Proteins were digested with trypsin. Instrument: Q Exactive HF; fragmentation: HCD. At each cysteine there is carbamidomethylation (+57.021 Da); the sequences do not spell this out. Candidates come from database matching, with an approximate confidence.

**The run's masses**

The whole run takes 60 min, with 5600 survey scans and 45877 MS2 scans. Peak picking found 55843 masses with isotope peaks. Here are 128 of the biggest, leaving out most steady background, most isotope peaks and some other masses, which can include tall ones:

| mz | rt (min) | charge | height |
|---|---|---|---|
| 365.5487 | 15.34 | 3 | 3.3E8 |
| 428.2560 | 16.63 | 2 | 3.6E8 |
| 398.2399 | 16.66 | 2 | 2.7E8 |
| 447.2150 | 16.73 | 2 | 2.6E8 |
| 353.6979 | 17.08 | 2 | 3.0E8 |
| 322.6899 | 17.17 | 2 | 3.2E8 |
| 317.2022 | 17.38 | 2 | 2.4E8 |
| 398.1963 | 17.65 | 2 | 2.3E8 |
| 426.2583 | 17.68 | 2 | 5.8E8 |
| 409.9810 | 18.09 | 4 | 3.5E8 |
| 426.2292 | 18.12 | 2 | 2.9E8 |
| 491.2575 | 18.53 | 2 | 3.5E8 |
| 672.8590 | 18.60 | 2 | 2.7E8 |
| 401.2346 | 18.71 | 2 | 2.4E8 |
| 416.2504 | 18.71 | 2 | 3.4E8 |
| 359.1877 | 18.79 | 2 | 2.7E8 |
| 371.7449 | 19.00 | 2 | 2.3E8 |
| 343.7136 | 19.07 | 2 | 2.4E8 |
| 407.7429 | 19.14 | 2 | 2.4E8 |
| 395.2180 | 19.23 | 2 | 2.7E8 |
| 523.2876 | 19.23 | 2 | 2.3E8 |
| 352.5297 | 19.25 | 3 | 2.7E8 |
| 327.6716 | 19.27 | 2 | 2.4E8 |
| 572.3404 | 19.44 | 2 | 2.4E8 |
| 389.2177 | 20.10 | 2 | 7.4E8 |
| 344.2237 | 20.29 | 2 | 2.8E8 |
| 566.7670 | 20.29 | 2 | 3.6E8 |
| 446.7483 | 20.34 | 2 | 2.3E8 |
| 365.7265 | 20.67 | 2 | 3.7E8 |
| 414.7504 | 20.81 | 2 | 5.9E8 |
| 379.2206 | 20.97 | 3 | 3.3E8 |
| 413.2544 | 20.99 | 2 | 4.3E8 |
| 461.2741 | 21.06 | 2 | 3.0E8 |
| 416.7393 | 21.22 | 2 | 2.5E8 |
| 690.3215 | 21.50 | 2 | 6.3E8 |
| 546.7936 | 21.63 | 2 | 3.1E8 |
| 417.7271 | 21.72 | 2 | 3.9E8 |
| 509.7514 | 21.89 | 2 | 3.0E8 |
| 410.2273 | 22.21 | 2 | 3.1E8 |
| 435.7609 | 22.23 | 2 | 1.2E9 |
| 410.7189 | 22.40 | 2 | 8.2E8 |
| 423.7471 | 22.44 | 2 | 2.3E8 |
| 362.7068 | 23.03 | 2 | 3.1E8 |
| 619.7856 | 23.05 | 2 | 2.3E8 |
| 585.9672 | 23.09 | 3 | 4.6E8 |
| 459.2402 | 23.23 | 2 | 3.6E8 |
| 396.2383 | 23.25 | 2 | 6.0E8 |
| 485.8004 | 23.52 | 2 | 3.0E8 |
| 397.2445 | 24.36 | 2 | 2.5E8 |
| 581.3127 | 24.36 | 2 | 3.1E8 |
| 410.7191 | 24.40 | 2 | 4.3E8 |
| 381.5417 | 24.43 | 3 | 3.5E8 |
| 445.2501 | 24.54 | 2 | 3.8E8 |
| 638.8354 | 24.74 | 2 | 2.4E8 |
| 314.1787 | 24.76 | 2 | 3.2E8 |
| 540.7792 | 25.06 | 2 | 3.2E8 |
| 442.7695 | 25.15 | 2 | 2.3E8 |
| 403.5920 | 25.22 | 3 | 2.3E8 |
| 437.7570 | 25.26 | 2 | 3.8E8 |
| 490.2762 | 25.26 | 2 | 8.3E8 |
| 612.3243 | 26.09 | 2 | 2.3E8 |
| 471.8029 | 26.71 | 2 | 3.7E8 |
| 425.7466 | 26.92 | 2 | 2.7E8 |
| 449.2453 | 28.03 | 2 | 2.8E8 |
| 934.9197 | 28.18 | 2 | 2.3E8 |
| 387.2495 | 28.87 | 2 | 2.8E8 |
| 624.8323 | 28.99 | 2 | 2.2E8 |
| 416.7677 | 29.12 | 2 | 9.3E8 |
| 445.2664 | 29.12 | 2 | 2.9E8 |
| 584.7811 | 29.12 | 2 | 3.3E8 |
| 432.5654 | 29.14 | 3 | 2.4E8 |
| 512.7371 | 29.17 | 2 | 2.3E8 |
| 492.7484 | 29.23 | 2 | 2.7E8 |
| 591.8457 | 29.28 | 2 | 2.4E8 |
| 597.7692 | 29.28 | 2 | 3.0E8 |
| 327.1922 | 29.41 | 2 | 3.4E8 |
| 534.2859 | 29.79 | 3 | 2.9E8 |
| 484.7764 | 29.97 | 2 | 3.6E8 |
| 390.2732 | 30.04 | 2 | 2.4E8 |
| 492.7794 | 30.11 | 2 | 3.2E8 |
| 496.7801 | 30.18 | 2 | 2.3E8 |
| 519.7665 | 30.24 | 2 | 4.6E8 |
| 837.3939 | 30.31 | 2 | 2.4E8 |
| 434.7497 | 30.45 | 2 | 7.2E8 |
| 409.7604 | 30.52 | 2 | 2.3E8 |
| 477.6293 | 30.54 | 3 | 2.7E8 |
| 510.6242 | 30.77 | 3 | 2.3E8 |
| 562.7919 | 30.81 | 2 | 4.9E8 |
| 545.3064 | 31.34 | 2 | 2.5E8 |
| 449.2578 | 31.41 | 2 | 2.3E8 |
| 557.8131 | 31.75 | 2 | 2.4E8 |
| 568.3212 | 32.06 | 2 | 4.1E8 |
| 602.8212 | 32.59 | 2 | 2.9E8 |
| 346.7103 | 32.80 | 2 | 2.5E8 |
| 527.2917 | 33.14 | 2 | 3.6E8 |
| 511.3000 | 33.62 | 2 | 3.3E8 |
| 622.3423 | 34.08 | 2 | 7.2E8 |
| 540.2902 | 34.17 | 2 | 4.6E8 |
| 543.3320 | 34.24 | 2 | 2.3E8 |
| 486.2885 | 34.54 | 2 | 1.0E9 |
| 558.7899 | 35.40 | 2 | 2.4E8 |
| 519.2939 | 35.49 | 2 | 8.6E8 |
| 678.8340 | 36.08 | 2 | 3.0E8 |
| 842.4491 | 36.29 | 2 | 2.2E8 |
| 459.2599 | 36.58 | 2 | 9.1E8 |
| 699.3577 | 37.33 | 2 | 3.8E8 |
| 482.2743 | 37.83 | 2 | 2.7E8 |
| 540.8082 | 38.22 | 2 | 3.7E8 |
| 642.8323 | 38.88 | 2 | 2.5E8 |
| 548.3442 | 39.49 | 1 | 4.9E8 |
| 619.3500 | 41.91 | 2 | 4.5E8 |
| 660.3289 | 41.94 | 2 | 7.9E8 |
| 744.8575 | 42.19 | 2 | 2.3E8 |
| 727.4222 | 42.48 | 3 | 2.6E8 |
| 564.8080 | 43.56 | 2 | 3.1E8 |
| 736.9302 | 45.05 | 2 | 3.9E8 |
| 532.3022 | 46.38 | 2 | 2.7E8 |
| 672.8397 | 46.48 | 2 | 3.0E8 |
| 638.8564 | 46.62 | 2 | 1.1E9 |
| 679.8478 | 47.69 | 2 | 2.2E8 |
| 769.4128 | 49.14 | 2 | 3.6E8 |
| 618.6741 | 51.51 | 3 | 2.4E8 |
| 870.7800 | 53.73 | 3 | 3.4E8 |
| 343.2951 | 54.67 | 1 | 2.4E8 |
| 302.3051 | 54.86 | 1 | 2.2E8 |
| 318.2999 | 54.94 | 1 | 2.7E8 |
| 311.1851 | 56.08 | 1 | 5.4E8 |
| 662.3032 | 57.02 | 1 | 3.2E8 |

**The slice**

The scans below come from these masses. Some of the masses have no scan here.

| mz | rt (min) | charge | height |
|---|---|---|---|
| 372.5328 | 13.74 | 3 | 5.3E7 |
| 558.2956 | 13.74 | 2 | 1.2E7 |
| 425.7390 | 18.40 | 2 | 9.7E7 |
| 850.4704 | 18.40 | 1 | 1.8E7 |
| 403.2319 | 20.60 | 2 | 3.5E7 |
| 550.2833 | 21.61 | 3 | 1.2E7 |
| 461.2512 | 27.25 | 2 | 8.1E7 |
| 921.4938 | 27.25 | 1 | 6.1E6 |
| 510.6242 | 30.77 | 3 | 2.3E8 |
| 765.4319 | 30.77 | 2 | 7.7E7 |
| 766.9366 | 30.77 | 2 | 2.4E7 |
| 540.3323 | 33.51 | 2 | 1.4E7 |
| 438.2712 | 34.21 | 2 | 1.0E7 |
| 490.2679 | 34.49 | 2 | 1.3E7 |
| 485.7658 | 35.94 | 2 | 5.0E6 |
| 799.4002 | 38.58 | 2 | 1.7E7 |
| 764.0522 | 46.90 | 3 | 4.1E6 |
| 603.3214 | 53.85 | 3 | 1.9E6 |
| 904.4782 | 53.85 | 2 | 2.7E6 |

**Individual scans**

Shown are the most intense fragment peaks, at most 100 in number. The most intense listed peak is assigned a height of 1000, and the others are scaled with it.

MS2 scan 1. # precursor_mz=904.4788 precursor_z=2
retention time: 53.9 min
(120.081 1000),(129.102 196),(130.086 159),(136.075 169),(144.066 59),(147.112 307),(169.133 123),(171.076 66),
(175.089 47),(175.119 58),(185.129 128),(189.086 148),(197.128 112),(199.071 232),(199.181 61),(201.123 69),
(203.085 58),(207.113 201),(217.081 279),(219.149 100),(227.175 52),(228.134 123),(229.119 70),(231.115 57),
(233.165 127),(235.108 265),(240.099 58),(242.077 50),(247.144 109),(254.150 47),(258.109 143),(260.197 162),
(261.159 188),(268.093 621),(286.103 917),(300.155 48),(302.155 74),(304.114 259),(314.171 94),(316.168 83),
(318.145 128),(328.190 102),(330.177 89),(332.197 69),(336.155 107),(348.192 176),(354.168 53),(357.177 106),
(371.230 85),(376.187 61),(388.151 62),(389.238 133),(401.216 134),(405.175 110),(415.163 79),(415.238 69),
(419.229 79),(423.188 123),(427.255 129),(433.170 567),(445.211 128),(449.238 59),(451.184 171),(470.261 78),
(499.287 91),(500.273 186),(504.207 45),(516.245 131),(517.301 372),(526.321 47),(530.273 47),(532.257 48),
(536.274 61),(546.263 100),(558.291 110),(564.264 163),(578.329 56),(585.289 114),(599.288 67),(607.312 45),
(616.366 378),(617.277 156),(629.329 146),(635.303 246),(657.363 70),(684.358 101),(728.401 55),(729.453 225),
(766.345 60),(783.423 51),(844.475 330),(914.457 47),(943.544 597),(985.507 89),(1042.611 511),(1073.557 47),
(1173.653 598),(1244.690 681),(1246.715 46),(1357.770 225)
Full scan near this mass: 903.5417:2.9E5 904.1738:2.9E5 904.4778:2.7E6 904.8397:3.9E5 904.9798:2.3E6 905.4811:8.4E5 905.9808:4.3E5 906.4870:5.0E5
What it could be: {"DTSFLAMVVDIVQELK": "99%"}
Explained peaks: 120.081: Imm-F, 129.102: y1-H2O, 130.086: y1-NH3, 147.112: y1, 175.089: internal-AM-CO, 185.129: internal-LA, 189.086: a2, 199.071: b2-H2O, 201.123: internal-DI-CO, 203.085: internal-AM, 207.113: internal-SF-CO, 217.081: b2, 228.134: internal-VQ, 229.119: internal-DI, 231.115: internal-MV, 233.165: internal-FL-CO, 235.108: internal-SF, 240.099: internal-QE-H2O, 258.109: internal-QE, 260.197: y2, 261.159: internal-FL, 286.103: b3-H2O, 302.155: internal-AMV, 304.114: b3, 314.171: internal-VVD, 316.168: internal-LAM, 318.145: internal-TSF-H2O, 332.197: internal-FLA, 336.155: internal-TSF, 348.192: internal-SFL, 357.177: internal-VQE, 371.230: y3-H2O, 389.238: y3, 415.238: internal-LAMV, 419.229: internal-SFLA, 423.188: a4, 427.255: internal-VVDI, 433.170: b4-H2O, 445.211: internal-MVVD, 449.238: internal-TSFL, 451.184: b4, 470.261: internal-IVQE, 499.287: y4-H2O, 500.273: y4-NH3, 517.301: y4, 536.274: a5, 546.263: b5-H2O, 564.264: b5, 578.329: y10-H2O++, 607.312: a6, 616.366: y5, 635.303: b6, 729.453: y6, 766.345: b7, 844.475: y7, 943.544: y8, 1042.611: y9, 1173.653: y10, 1244.690: y11, 1357.770: y12

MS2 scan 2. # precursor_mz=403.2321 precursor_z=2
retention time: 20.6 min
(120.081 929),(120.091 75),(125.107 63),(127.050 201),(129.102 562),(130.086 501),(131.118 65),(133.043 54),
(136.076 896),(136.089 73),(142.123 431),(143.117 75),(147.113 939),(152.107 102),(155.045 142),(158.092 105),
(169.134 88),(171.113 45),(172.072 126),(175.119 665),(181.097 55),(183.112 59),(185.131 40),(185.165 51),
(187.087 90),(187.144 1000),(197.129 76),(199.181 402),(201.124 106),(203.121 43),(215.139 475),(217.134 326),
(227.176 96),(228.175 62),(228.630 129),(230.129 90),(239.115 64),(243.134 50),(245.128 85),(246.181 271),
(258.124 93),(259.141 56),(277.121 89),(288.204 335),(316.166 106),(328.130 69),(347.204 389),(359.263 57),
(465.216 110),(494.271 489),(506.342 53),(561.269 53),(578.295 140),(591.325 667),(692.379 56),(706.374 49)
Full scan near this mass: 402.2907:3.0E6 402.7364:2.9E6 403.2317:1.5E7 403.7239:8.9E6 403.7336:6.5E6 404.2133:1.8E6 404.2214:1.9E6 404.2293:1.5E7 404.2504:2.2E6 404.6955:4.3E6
What it could be: {"ITPFATR": "80%"}
Explained peaks: 120.081: Imm-F, 158.092: y1-NH3, 175.119: y1, 187.144: a2, 197.129: b2-H2O, 215.139: b2, 259.141: y2-NH3, 316.166: internal-PFA, 347.204: y3, 494.271: y4, 591.325: y5, 692.379: y6

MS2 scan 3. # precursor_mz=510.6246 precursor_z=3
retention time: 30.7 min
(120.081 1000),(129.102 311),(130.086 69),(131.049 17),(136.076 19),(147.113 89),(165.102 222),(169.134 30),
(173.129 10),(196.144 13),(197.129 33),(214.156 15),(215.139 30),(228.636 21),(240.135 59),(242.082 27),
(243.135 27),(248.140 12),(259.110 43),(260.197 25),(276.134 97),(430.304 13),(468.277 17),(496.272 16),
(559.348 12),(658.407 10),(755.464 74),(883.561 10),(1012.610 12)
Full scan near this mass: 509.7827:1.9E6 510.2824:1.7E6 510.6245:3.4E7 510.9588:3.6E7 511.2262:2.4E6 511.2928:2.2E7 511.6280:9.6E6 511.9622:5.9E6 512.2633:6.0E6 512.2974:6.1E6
What it could be: {"FQIEEKPVEGLLK": "99%"}
Explained peaks: 120.081: Imm-F, 129.102: y1-H2O, 130.086: y1-NH3, 147.113: y1, 169.134: internal-PV-CO, 197.129: internal-PV, 215.139: internal-IE-CO, 243.135: internal-IE, 248.140: a2, 259.110: b2-NH3, 260.197: y2, 276.134: b2, 430.304: y4, 559.348: y5, 658.407: y6, 755.464: y7, 883.561: y8, 1012.610: y9

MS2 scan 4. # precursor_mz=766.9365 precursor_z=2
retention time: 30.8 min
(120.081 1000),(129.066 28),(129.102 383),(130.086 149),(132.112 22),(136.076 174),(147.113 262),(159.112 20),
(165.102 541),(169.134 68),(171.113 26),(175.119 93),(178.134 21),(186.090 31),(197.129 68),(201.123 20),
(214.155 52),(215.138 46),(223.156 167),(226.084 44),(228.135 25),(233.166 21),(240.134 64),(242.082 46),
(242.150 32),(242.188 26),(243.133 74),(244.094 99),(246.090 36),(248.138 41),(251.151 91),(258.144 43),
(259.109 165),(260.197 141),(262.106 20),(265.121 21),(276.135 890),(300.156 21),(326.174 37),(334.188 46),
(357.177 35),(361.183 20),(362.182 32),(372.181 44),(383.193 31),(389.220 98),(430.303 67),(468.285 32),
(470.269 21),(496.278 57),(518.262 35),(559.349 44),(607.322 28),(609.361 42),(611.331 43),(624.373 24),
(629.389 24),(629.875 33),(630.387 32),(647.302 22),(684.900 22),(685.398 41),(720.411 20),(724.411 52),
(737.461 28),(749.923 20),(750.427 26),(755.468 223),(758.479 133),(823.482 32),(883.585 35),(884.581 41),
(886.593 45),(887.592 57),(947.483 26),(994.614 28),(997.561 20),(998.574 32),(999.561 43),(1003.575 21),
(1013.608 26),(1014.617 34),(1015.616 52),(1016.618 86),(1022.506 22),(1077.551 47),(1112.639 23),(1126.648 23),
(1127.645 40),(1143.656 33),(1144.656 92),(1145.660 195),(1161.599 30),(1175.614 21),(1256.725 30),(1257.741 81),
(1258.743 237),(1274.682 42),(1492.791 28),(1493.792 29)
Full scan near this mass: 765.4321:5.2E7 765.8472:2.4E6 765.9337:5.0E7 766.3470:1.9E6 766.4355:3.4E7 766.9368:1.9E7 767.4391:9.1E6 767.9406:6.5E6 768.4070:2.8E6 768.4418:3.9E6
What it could be: {"FQIEEKPVEGLLK selected as M+3": "99%"}
Explained peaks: 120.081: Imm-F, 129.102: y1-H2O, 130.086: y1-NH3, 147.113: y1, 242.188: y2-H2O, 248.138: a2, 259.109: b2-NH3, 260.197: y2, 276.135: b2, 300.156: internal-EGL, 326.174: internal-PVE, 383.193: internal-PVEG, 389.220: b3, 430.303: y4, 496.278: internal-PVEGL, 518.262: b4, 559.349: y5, 609.361: internal-PVEGLL, 647.302: b5, 737.461: y7-H2O, 755.468: y7

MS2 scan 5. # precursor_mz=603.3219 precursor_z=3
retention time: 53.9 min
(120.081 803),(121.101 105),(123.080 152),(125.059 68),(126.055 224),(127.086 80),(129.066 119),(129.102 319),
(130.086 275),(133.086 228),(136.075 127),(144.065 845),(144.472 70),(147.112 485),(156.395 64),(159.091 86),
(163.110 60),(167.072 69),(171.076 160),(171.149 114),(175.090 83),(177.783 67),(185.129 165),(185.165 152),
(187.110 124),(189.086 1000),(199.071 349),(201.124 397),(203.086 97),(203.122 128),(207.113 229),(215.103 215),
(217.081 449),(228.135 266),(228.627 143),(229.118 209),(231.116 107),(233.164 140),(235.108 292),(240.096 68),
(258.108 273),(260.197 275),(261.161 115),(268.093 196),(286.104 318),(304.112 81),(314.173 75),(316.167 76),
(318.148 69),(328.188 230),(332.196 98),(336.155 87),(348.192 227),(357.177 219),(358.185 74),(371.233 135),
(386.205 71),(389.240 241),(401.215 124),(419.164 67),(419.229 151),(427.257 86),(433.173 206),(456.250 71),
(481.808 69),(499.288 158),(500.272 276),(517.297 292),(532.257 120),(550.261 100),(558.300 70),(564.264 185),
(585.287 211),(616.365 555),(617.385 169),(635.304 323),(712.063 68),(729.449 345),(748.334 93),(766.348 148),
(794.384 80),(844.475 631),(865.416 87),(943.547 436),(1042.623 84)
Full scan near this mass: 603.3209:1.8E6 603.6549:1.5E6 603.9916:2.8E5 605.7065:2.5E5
Same neutral mass as scan 1, at another charge and at about the same time. Shared peaks include that scan's y2, y3, y4, y5, y6, y7, y8 and y9.
What it could be: {"DTSFLAMVVDIVQELK": "99%"}
Explained peaks: 120.081: Imm-F, 129.102: y1-H2O, 130.086: y1-NH3, 147.112: y1, 175.090: internal-AM-CO, 185.129: internal-LA, 189.086: a2, 199.071: b2-H2O, 201.124: internal-DI-CO, 203.086: internal-AM, 203.122: internal-MV-CO, 207.113: internal-SF-CO, 215.103: internal-VD, 217.081: b2, 228.135: internal-VQ, 229.118: internal-DI, 231.116: internal-MV, 233.164: internal-FL-CO, 235.108: internal-SF, 240.096: internal-QE-H2O, 258.108: internal-QE, 260.197: y2, 261.161: internal-FL, 286.104: b3-H2O, 304.112: b3, 314.173: internal-VVD, 316.167: internal-LAM, 328.188: internal-VDI, 332.196: internal-FLA, 336.155: internal-TSF, 348.192: internal-SFL, 357.177: internal-VQE, 371.233: y3-H2O, 389.240: y3, 419.229: internal-SFLA, 427.257: internal-VVDI, 433.173: b4-H2O, 499.288: y4-H2O, 500.272: y4-NH3, 517.297: y4, 564.264: b5, 616.365: y5, 635.304: b6, 729.449: y6, 748.334: b7-H2O, 766.348: b7, 844.475: y7, 865.416: b8, 943.547: y8, 1042.623: y9

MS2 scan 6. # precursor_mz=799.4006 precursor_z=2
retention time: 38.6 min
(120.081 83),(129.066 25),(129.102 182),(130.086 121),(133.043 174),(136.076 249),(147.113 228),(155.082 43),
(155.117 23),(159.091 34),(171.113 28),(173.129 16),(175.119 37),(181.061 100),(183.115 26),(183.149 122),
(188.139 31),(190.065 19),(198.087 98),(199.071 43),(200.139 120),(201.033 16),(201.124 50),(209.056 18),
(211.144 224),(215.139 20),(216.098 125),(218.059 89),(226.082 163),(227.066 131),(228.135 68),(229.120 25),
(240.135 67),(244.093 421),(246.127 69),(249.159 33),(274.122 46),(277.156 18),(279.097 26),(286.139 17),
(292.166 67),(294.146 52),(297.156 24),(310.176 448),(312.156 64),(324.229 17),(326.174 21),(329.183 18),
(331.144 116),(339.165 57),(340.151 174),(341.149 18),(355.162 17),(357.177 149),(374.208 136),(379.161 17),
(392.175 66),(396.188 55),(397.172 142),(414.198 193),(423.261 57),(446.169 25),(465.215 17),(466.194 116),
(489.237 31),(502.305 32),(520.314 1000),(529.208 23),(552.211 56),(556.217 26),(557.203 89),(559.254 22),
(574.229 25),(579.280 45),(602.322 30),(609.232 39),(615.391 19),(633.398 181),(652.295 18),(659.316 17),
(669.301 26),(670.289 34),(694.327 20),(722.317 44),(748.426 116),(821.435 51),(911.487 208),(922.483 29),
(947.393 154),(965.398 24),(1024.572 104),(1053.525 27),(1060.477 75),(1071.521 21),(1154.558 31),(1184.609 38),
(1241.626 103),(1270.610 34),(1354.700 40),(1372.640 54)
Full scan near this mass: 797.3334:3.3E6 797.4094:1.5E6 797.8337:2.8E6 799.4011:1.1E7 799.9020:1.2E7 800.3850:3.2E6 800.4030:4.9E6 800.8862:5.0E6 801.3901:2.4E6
What it could be: {"QDLGCLYDIPLYK": "99%"}
Explained peaks: 129.102: y1-H2O, 130.086: y1-NH3, 133.043: Imm-C(cam), 136.076: Imm-Y, 147.113: y1, 171.113: internal-LG, 183.149: internal-IP-CO, 190.065: internal-GC-CO, 201.124: internal-DL-CO, 211.144: internal-IP, 216.098: a2, 218.059: internal-GC, 226.082: b2-H2O, 227.066: b2-NH3, 229.120: internal-DL, 244.093: b2, 246.127: internal-CL-CO, 249.159: internal-LY-CO, 274.122: internal-CL, 277.156: internal-LY, 279.097: internal-YD, 286.139: internal-DLG, 292.166: y2-H2O, 310.176: y2, 324.229: internal-IPL, 326.174: internal-DIP, 329.183: a3, 331.144: internal-LGC, 339.165: b3-H2O, 340.151: b3-NH3, 357.177: b3, 374.208: internal-PLY, 396.188: b4-H2O, 397.172: b4-NH3, 414.198: b4, 423.261: y3, 446.169: internal-DLGC, 489.237: internal-YDIP, 502.305: y4-H2O, 520.314: y4, 552.211: internal-CLYD, 556.217: b5-H2O, 557.203: b5-NH3, 574.229: b5, 633.398: y5, 669.301: b6-H2O, 670.289: b6-NH3, 748.426: y6, 911.487: y7, 947.393: b8-H2O, 965.398: b8, 1024.572: y8, 1060.477: b9-H2O, 1184.609: y9, 1241.626: y10, 1270.610: b11-H2O, 1354.700: y11

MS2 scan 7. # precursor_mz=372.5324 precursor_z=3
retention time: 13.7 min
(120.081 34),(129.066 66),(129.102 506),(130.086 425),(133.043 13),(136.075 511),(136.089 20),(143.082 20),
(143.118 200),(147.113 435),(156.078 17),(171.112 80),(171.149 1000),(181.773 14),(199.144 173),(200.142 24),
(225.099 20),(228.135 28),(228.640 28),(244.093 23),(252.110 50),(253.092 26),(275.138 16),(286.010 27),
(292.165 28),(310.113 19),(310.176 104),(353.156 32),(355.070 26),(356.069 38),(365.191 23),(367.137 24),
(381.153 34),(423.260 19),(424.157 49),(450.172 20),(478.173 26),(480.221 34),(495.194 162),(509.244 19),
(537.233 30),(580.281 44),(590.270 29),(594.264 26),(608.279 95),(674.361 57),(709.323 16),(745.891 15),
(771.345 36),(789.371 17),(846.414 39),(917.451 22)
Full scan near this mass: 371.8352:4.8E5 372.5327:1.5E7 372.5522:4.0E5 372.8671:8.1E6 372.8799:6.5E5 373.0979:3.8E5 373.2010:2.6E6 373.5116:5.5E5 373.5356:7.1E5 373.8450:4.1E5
What it could be: {"VVAGDHNIYK": "99%"}
Explained peaks: 129.066: internal-AG, 129.102: y1-H2O, 130.086: y1-NH3, 136.075: Imm-Y, 143.118: internal-VA-CO, 147.113: y1, 171.112: internal-VA, 171.149: a2, 199.144: b2, 225.099: internal-DH-CO, 228.135: internal-NI, 244.093: internal-AGD, 252.110: internal-HN, 253.092: internal-DH, 292.165: y2-H2O, 310.113: internal-GDH, 310.176: y2, 365.191: internal-HNI, 367.137: internal-DHN, 381.153: internal-AGDH, 423.260: y3, 424.157: internal-GDHN, 480.221: internal-DHNI, 674.361: y5, 846.414: y7, 917.451: y8

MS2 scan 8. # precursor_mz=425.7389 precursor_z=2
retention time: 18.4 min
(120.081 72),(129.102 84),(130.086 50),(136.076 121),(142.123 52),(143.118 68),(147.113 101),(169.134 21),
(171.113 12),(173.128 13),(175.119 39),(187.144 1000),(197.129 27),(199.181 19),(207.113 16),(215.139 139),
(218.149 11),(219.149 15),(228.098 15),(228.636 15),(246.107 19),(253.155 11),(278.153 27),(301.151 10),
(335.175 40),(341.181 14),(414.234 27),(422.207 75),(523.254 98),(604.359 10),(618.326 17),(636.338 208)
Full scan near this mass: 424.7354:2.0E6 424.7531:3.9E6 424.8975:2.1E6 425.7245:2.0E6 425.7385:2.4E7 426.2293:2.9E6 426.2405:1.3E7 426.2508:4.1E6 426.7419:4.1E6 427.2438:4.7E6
What it could be: {"TIITSGMK": "99%"}
Explained peaks: 129.102: y1-H2O, 130.086: y1-NH3, 147.113: y1, 187.144: a2, 197.129: b2-H2O, 215.139: b2, 228.098: internal-TSG-H2O, 246.107: internal-TSG, 278.153: y2, 335.175: y3, 422.207: y4, 523.254: y5, 618.326: y6-H2O, 636.338: y6

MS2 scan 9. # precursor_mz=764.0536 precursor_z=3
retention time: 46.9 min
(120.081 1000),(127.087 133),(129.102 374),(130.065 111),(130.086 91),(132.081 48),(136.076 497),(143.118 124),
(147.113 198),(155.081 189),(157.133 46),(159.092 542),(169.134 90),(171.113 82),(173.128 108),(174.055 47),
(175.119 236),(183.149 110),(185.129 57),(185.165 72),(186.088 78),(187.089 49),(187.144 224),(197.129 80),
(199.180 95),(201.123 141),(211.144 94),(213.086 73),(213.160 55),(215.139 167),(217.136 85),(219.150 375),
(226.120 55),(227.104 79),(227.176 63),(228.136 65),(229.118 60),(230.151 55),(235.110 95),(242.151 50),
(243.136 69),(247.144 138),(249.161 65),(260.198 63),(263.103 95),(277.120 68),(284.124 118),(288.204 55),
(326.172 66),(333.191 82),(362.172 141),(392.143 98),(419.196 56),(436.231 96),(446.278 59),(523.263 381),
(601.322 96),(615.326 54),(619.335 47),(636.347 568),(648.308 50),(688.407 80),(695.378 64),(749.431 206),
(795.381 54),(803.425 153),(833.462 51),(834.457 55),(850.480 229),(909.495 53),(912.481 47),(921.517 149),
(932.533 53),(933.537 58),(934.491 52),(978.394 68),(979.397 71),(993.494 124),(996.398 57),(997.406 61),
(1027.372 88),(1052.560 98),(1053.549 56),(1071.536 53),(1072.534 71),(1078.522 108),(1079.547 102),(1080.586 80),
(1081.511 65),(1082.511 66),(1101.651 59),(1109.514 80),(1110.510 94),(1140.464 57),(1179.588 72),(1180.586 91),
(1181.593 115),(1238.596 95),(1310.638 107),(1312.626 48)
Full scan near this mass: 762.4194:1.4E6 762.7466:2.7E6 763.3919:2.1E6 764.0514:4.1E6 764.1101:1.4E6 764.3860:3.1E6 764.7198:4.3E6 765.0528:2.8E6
What it could be: {"VFDFELTKEEMATILSFNR": "50%", "VFDFELTKEEMATLLSFNR": "50%"}
The I/L forms fit the peaks equally well.
Explained peaks, assuming the first: 120.081: Imm-F, 175.119: y1, 219.150: a2, 247.144: b2, 362.172: b3, 392.143: internal-DFE, 436.231: y3, 523.263: y4, 636.347: y5, 749.431: y6, 850.480: y7, 921.517: y8, 1052.560: y9, 1181.593: y10, 1238.596: b10, 1310.638: y11

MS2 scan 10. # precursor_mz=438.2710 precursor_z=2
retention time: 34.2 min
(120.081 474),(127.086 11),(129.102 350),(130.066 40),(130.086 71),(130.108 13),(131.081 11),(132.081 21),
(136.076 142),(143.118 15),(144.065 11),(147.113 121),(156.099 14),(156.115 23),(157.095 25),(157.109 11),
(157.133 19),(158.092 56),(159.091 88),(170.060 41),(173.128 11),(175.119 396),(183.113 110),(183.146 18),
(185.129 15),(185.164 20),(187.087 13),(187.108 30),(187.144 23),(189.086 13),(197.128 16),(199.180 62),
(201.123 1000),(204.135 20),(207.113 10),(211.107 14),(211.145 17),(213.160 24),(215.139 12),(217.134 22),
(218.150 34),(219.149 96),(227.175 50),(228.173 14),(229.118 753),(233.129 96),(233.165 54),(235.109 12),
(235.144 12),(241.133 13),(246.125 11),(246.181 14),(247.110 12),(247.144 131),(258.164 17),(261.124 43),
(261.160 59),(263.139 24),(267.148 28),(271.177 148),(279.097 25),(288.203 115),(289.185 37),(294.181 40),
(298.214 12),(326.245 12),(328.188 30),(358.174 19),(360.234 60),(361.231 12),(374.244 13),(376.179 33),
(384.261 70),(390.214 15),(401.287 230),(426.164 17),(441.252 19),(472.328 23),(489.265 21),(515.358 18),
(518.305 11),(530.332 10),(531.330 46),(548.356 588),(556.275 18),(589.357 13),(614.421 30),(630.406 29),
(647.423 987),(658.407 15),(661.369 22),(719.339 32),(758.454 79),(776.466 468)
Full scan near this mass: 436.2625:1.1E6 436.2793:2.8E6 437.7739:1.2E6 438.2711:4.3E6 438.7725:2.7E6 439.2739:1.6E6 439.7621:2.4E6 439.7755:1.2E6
What it could be: {"VEVFLLR": "99%"}
Explained peaks: 120.081: Imm-F, 157.109: y1-H2O, 158.092: y1-NH3, 175.119: y1, 199.180: internal-LL-CO, 201.123: a2, 211.107: b2-H2O, 219.149: internal-VF-CO, 227.175: internal-LL, 229.118: b2, 233.165: internal-FL-CO, 247.144: internal-VF, 261.160: internal-FL, 271.177: y2-NH3, 288.203: y2, 328.188: b3, 374.244: internal-FLL, 384.261: y3-NH3, 401.287: y3, 531.330: y4-NH3, 548.356: y4, 647.423: y5, 758.454: y6-H2O, 776.466: y6

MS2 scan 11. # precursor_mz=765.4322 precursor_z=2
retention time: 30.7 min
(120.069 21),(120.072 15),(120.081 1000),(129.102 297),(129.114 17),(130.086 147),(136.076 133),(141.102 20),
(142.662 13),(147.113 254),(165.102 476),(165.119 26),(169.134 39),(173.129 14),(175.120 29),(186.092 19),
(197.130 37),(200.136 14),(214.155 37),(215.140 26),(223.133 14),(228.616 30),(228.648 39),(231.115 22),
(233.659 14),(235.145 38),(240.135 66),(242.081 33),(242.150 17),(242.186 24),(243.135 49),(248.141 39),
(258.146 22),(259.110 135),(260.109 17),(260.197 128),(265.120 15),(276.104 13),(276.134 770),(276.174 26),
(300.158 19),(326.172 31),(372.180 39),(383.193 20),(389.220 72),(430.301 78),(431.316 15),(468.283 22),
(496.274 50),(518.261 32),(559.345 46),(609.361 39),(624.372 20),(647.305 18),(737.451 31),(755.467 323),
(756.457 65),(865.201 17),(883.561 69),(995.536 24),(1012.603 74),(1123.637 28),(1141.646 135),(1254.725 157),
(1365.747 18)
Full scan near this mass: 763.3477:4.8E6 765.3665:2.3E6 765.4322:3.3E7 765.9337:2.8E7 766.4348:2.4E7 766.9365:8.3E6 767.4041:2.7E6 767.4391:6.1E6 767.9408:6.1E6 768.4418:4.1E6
The same neutral mass as scan 3, at another charge and at about the same time. The peaks in common include that scan's b2, y1, y2, y4, y5, y7, y8 and y9.
What it could be: {"FQIEEKPVEGLLK": "99%"}
Explained peaks: 120.081: Imm-F, 129.102: y1-H2O, 130.086: y1-NH3, 147.113: y1, 169.134: internal-PV-CO, 197.130: internal-PV, 214.155: internal-QI-CO, 215.140: internal-IE-CO, 240.135: internal-EK-H2O, 242.150: internal-QI, 242.186: y2-H2O, 243.135: internal-IE, 248.141: a2, 258.146: internal-EK, 259.110: b2-NH3, 260.197: y2, 276.134: b2, 300.158: internal-EGL, 326.172: internal-PVE, 383.193: internal-PVEG, 389.220: b3, 430.301: y4, 496.274: internal-PVEGL, 518.261: b4, 559.345: y5, 609.361: internal-PVEGLL, 647.305: b5, 737.451: y7-H2O, 755.467: y7, 883.561: y8, 1012.603: y9, 1123.637: y10-H2O, 1141.646: y10, 1254.725: y11, 1365.747: b12-H2O

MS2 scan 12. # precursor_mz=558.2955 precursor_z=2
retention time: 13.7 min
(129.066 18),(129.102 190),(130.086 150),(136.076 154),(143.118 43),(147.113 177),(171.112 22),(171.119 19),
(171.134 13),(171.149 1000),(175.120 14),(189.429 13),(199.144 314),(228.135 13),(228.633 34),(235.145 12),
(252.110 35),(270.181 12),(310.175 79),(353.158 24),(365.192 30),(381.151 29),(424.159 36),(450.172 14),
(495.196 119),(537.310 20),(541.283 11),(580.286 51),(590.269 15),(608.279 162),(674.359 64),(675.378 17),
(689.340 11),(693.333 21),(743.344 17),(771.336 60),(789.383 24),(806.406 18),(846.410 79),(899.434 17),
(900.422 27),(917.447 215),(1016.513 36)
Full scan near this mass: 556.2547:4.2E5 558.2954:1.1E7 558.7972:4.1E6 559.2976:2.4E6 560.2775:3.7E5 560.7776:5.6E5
Same neutral mass as scan 7, in a different charge state and at about the same time. The peaks in common include that scan's b2, y1, y2, y5, y7 and y8.
What it could be: {"VVAGDHNIYK": "99%"}
Explained peaks: 129.066: internal-AG, 129.102: y1-H2O, 130.086: y1-NH3, 136.076: Imm-Y, 143.118: internal-VA-CO, 147.113: y1, 171.112: internal-VA, 171.149: a2, 199.144: b2, 228.135: internal-NI, 252.110: internal-HN, 270.181: b3, 310.175: y2, 365.192: internal-HNI, 381.151: internal-AGDH, 424.159: internal-GDHN, 674.359: y5, 693.333: b7, 789.383: y6, 806.406: b8, 846.410: y7, 899.434: y8-H2O, 900.422: y8-NH3, 917.447: y8, 1016.513: y9

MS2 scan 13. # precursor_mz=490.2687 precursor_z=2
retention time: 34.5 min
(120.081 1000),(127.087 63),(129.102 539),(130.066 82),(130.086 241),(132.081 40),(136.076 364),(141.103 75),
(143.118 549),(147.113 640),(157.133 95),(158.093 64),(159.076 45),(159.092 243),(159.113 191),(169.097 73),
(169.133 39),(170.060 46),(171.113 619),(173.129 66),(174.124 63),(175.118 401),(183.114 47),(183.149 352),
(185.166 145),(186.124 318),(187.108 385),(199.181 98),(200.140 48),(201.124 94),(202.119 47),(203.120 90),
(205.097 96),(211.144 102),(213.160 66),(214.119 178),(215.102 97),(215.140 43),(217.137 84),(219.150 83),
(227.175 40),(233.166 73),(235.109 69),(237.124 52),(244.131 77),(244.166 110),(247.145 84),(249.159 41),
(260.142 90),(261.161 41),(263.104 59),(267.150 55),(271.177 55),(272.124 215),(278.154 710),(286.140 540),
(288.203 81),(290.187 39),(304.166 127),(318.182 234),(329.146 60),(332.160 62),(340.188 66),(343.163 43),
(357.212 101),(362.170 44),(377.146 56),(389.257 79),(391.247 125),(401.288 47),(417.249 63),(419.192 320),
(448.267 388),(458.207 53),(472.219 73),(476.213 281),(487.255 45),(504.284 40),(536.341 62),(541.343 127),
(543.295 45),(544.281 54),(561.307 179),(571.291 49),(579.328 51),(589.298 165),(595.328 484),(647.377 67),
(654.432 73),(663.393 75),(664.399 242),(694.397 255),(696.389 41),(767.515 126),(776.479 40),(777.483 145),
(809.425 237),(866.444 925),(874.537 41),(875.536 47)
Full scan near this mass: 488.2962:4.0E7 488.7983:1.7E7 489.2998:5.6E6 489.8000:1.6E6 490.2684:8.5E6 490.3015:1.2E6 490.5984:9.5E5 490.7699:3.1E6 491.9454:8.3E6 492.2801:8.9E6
What it could be: {"IGDVFGIMK": "99%"}
Explained peaks: 120.081: Imm-F, 129.102: y1-H2O, 130.086: y1-NH3, 143.118: a2, 147.113: y1, 171.113: b2, 187.108: internal-DV-CO, 205.097: internal-FG, 215.102: internal-DV, 219.150: internal-VF-CO, 247.145: internal-VF, 260.142: y2-H2O, 272.124: internal-GDV, 278.154: y2, 286.140: b3, 304.166: internal-VFG, 318.182: internal-FGI, 362.170: internal-DVF, 417.249: internal-VFGI, 419.192: internal-GDVF, 561.307: a6, 571.291: b6-H2O, 589.298: b6, 595.328: y5, 694.397: y6, 809.425: y7, 866.444: y8

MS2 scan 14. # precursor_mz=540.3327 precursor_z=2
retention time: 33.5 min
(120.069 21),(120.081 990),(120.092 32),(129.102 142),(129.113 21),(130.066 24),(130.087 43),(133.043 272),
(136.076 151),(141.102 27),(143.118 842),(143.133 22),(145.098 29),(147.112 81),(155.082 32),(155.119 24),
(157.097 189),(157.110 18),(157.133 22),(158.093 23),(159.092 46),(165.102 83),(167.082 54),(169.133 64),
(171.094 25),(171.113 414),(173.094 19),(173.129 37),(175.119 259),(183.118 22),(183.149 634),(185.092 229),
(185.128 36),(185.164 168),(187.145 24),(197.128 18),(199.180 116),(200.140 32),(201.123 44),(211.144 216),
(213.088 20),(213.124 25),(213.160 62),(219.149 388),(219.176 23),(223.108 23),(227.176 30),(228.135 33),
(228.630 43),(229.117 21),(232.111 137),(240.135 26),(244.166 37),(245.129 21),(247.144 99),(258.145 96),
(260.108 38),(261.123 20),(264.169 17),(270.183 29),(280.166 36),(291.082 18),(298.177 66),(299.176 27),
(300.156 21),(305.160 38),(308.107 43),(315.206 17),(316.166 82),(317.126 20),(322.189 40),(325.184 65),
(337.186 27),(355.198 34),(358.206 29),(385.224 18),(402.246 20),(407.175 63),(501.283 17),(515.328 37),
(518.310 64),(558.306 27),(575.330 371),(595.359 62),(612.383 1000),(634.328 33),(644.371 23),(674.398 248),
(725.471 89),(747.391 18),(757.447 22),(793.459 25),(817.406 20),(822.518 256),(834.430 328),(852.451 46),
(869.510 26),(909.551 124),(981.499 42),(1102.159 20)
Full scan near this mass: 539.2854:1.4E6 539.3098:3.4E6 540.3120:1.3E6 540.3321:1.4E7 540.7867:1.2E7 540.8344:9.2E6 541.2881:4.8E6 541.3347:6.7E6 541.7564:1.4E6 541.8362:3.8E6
What it could be: {"VASPLPAVLGR": "99%"}
Explained peaks: 129.113: Imm-R, 143.118: a2, 158.093: y1-NH3, 171.113: b2, 175.119: y1, 240.135: b3-H2O, 258.145: b3, 270.183: internal-VLG, 280.166: internal-SPL-H2O, 298.177: internal-SPL, 337.186: b4-H2O, 355.198: b4, 515.328: y5, 595.359: y6-NH3, 612.383: y6, 725.471: y7, 822.518: y8, 909.551: y9
Probably co-isolated: VFCVGPVFR, 2+, precursor 540.79. Ions: 247.144: b2, 322.189: y2, 407.175: b3, 518.310: y4, 575.330: y5, 674.398: y6, 834.430: y7, 981.499: y8

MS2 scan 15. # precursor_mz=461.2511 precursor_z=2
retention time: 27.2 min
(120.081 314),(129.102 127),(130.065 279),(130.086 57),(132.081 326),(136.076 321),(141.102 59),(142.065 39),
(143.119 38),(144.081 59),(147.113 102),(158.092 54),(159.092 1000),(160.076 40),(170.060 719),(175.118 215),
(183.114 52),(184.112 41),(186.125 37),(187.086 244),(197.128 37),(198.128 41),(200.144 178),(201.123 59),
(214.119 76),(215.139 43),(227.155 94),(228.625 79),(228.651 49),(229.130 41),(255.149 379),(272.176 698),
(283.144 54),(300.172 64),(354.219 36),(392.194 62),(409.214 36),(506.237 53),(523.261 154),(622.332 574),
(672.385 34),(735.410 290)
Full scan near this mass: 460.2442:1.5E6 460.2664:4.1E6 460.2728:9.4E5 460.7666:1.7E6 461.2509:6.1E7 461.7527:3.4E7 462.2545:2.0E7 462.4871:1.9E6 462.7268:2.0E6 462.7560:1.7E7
What it could be: {"WIVNYAR": "99%"}
Explained peaks: 136.076: Imm-Y, 158.092: y1-NH3, 159.092: Imm-W, 175.118: y1, 186.125: internal-VN-CO, 214.119: internal-VN, 229.130: y2-NH3, 272.176: a2, 300.172: b2, 392.194: y3-NH3, 409.214: y3, 506.237: y4-NH3, 523.261: y4, 622.332: y5, 735.410: y6

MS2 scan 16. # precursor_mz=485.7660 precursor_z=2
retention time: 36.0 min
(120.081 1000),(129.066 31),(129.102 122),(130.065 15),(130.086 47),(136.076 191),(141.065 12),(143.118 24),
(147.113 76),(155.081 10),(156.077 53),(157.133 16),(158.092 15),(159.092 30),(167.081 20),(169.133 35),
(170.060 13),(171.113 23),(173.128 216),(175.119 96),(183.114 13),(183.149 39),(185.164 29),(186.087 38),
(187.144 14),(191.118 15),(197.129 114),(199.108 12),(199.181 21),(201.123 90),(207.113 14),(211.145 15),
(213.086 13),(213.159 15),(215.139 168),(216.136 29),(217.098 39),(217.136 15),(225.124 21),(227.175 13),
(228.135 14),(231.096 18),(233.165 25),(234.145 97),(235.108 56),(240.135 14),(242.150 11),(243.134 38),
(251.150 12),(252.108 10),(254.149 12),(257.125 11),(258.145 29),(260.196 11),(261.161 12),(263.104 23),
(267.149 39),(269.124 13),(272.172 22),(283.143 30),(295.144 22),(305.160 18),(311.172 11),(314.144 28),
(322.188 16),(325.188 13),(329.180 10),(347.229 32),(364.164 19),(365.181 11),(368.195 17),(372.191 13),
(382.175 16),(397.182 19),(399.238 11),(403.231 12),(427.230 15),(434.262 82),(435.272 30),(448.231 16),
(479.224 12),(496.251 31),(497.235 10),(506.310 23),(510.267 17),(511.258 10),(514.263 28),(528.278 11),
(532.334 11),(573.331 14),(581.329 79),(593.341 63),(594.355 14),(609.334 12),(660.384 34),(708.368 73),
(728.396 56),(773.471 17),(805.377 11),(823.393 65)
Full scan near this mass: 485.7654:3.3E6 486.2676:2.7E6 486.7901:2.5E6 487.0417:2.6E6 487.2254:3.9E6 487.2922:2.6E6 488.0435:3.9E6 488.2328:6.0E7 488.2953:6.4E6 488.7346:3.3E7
What it could be: {"ELFFSLSK": "99%"}
Explained peaks: 120.081: Imm-F, 129.102: y1-H2O, 130.086: y1-NH3, 147.113: y1, 173.128: internal-SL-CO, 183.114: internal-SL-H2O, 201.123: internal-SL, 207.113: internal-FS-CO, 215.139: a2, 216.136: y2-H2O, 217.098: internal-FS-H2O, 225.124: b2-H2O, 233.165: internal-LF-CO, 234.145: y2, 235.108: internal-FS, 243.134: b2, 261.161: internal-LF, 267.149: internal-FF-CO, 295.144: internal-FF, 347.229: y3, 364.164: internal-FFS-H2O, 372.191: b3-H2O, 382.175: internal-FFS, 434.262: y4, 581.329: y5, 728.396: y6

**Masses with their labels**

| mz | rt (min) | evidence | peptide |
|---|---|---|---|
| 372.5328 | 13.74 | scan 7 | VVAGDHNIYK |
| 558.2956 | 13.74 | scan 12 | VVAGDHNIYK |
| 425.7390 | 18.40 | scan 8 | TIITSGMK |
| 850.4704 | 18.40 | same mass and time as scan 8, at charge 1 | TIITSGMK |
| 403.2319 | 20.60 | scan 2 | ITPFATR (uncertain) |
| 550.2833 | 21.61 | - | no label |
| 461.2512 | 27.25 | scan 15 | WIVNYAR |
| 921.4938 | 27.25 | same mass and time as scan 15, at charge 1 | WIVNYAR |
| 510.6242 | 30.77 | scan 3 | FQIEEKPVEGLLK |
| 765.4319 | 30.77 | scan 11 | FQIEEKPVEGLLK |
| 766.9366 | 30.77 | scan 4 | FQIEEKPVEGLLK selected as M+3 |
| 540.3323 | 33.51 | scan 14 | VASPLPAVLGR |
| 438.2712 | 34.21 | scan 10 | VEVFLLR |
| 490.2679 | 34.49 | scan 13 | IGDVFGIMK |
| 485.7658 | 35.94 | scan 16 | ELFFSLSK |
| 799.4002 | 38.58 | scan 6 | QDLGCLYDIPLYK |
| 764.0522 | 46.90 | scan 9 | VFDFELTKEEMATILSFNR (I or L uncertain) |
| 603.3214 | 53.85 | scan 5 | DTSFLAMVVDIVQELK |
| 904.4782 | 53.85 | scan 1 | DTSFLAMVVDIVQELK |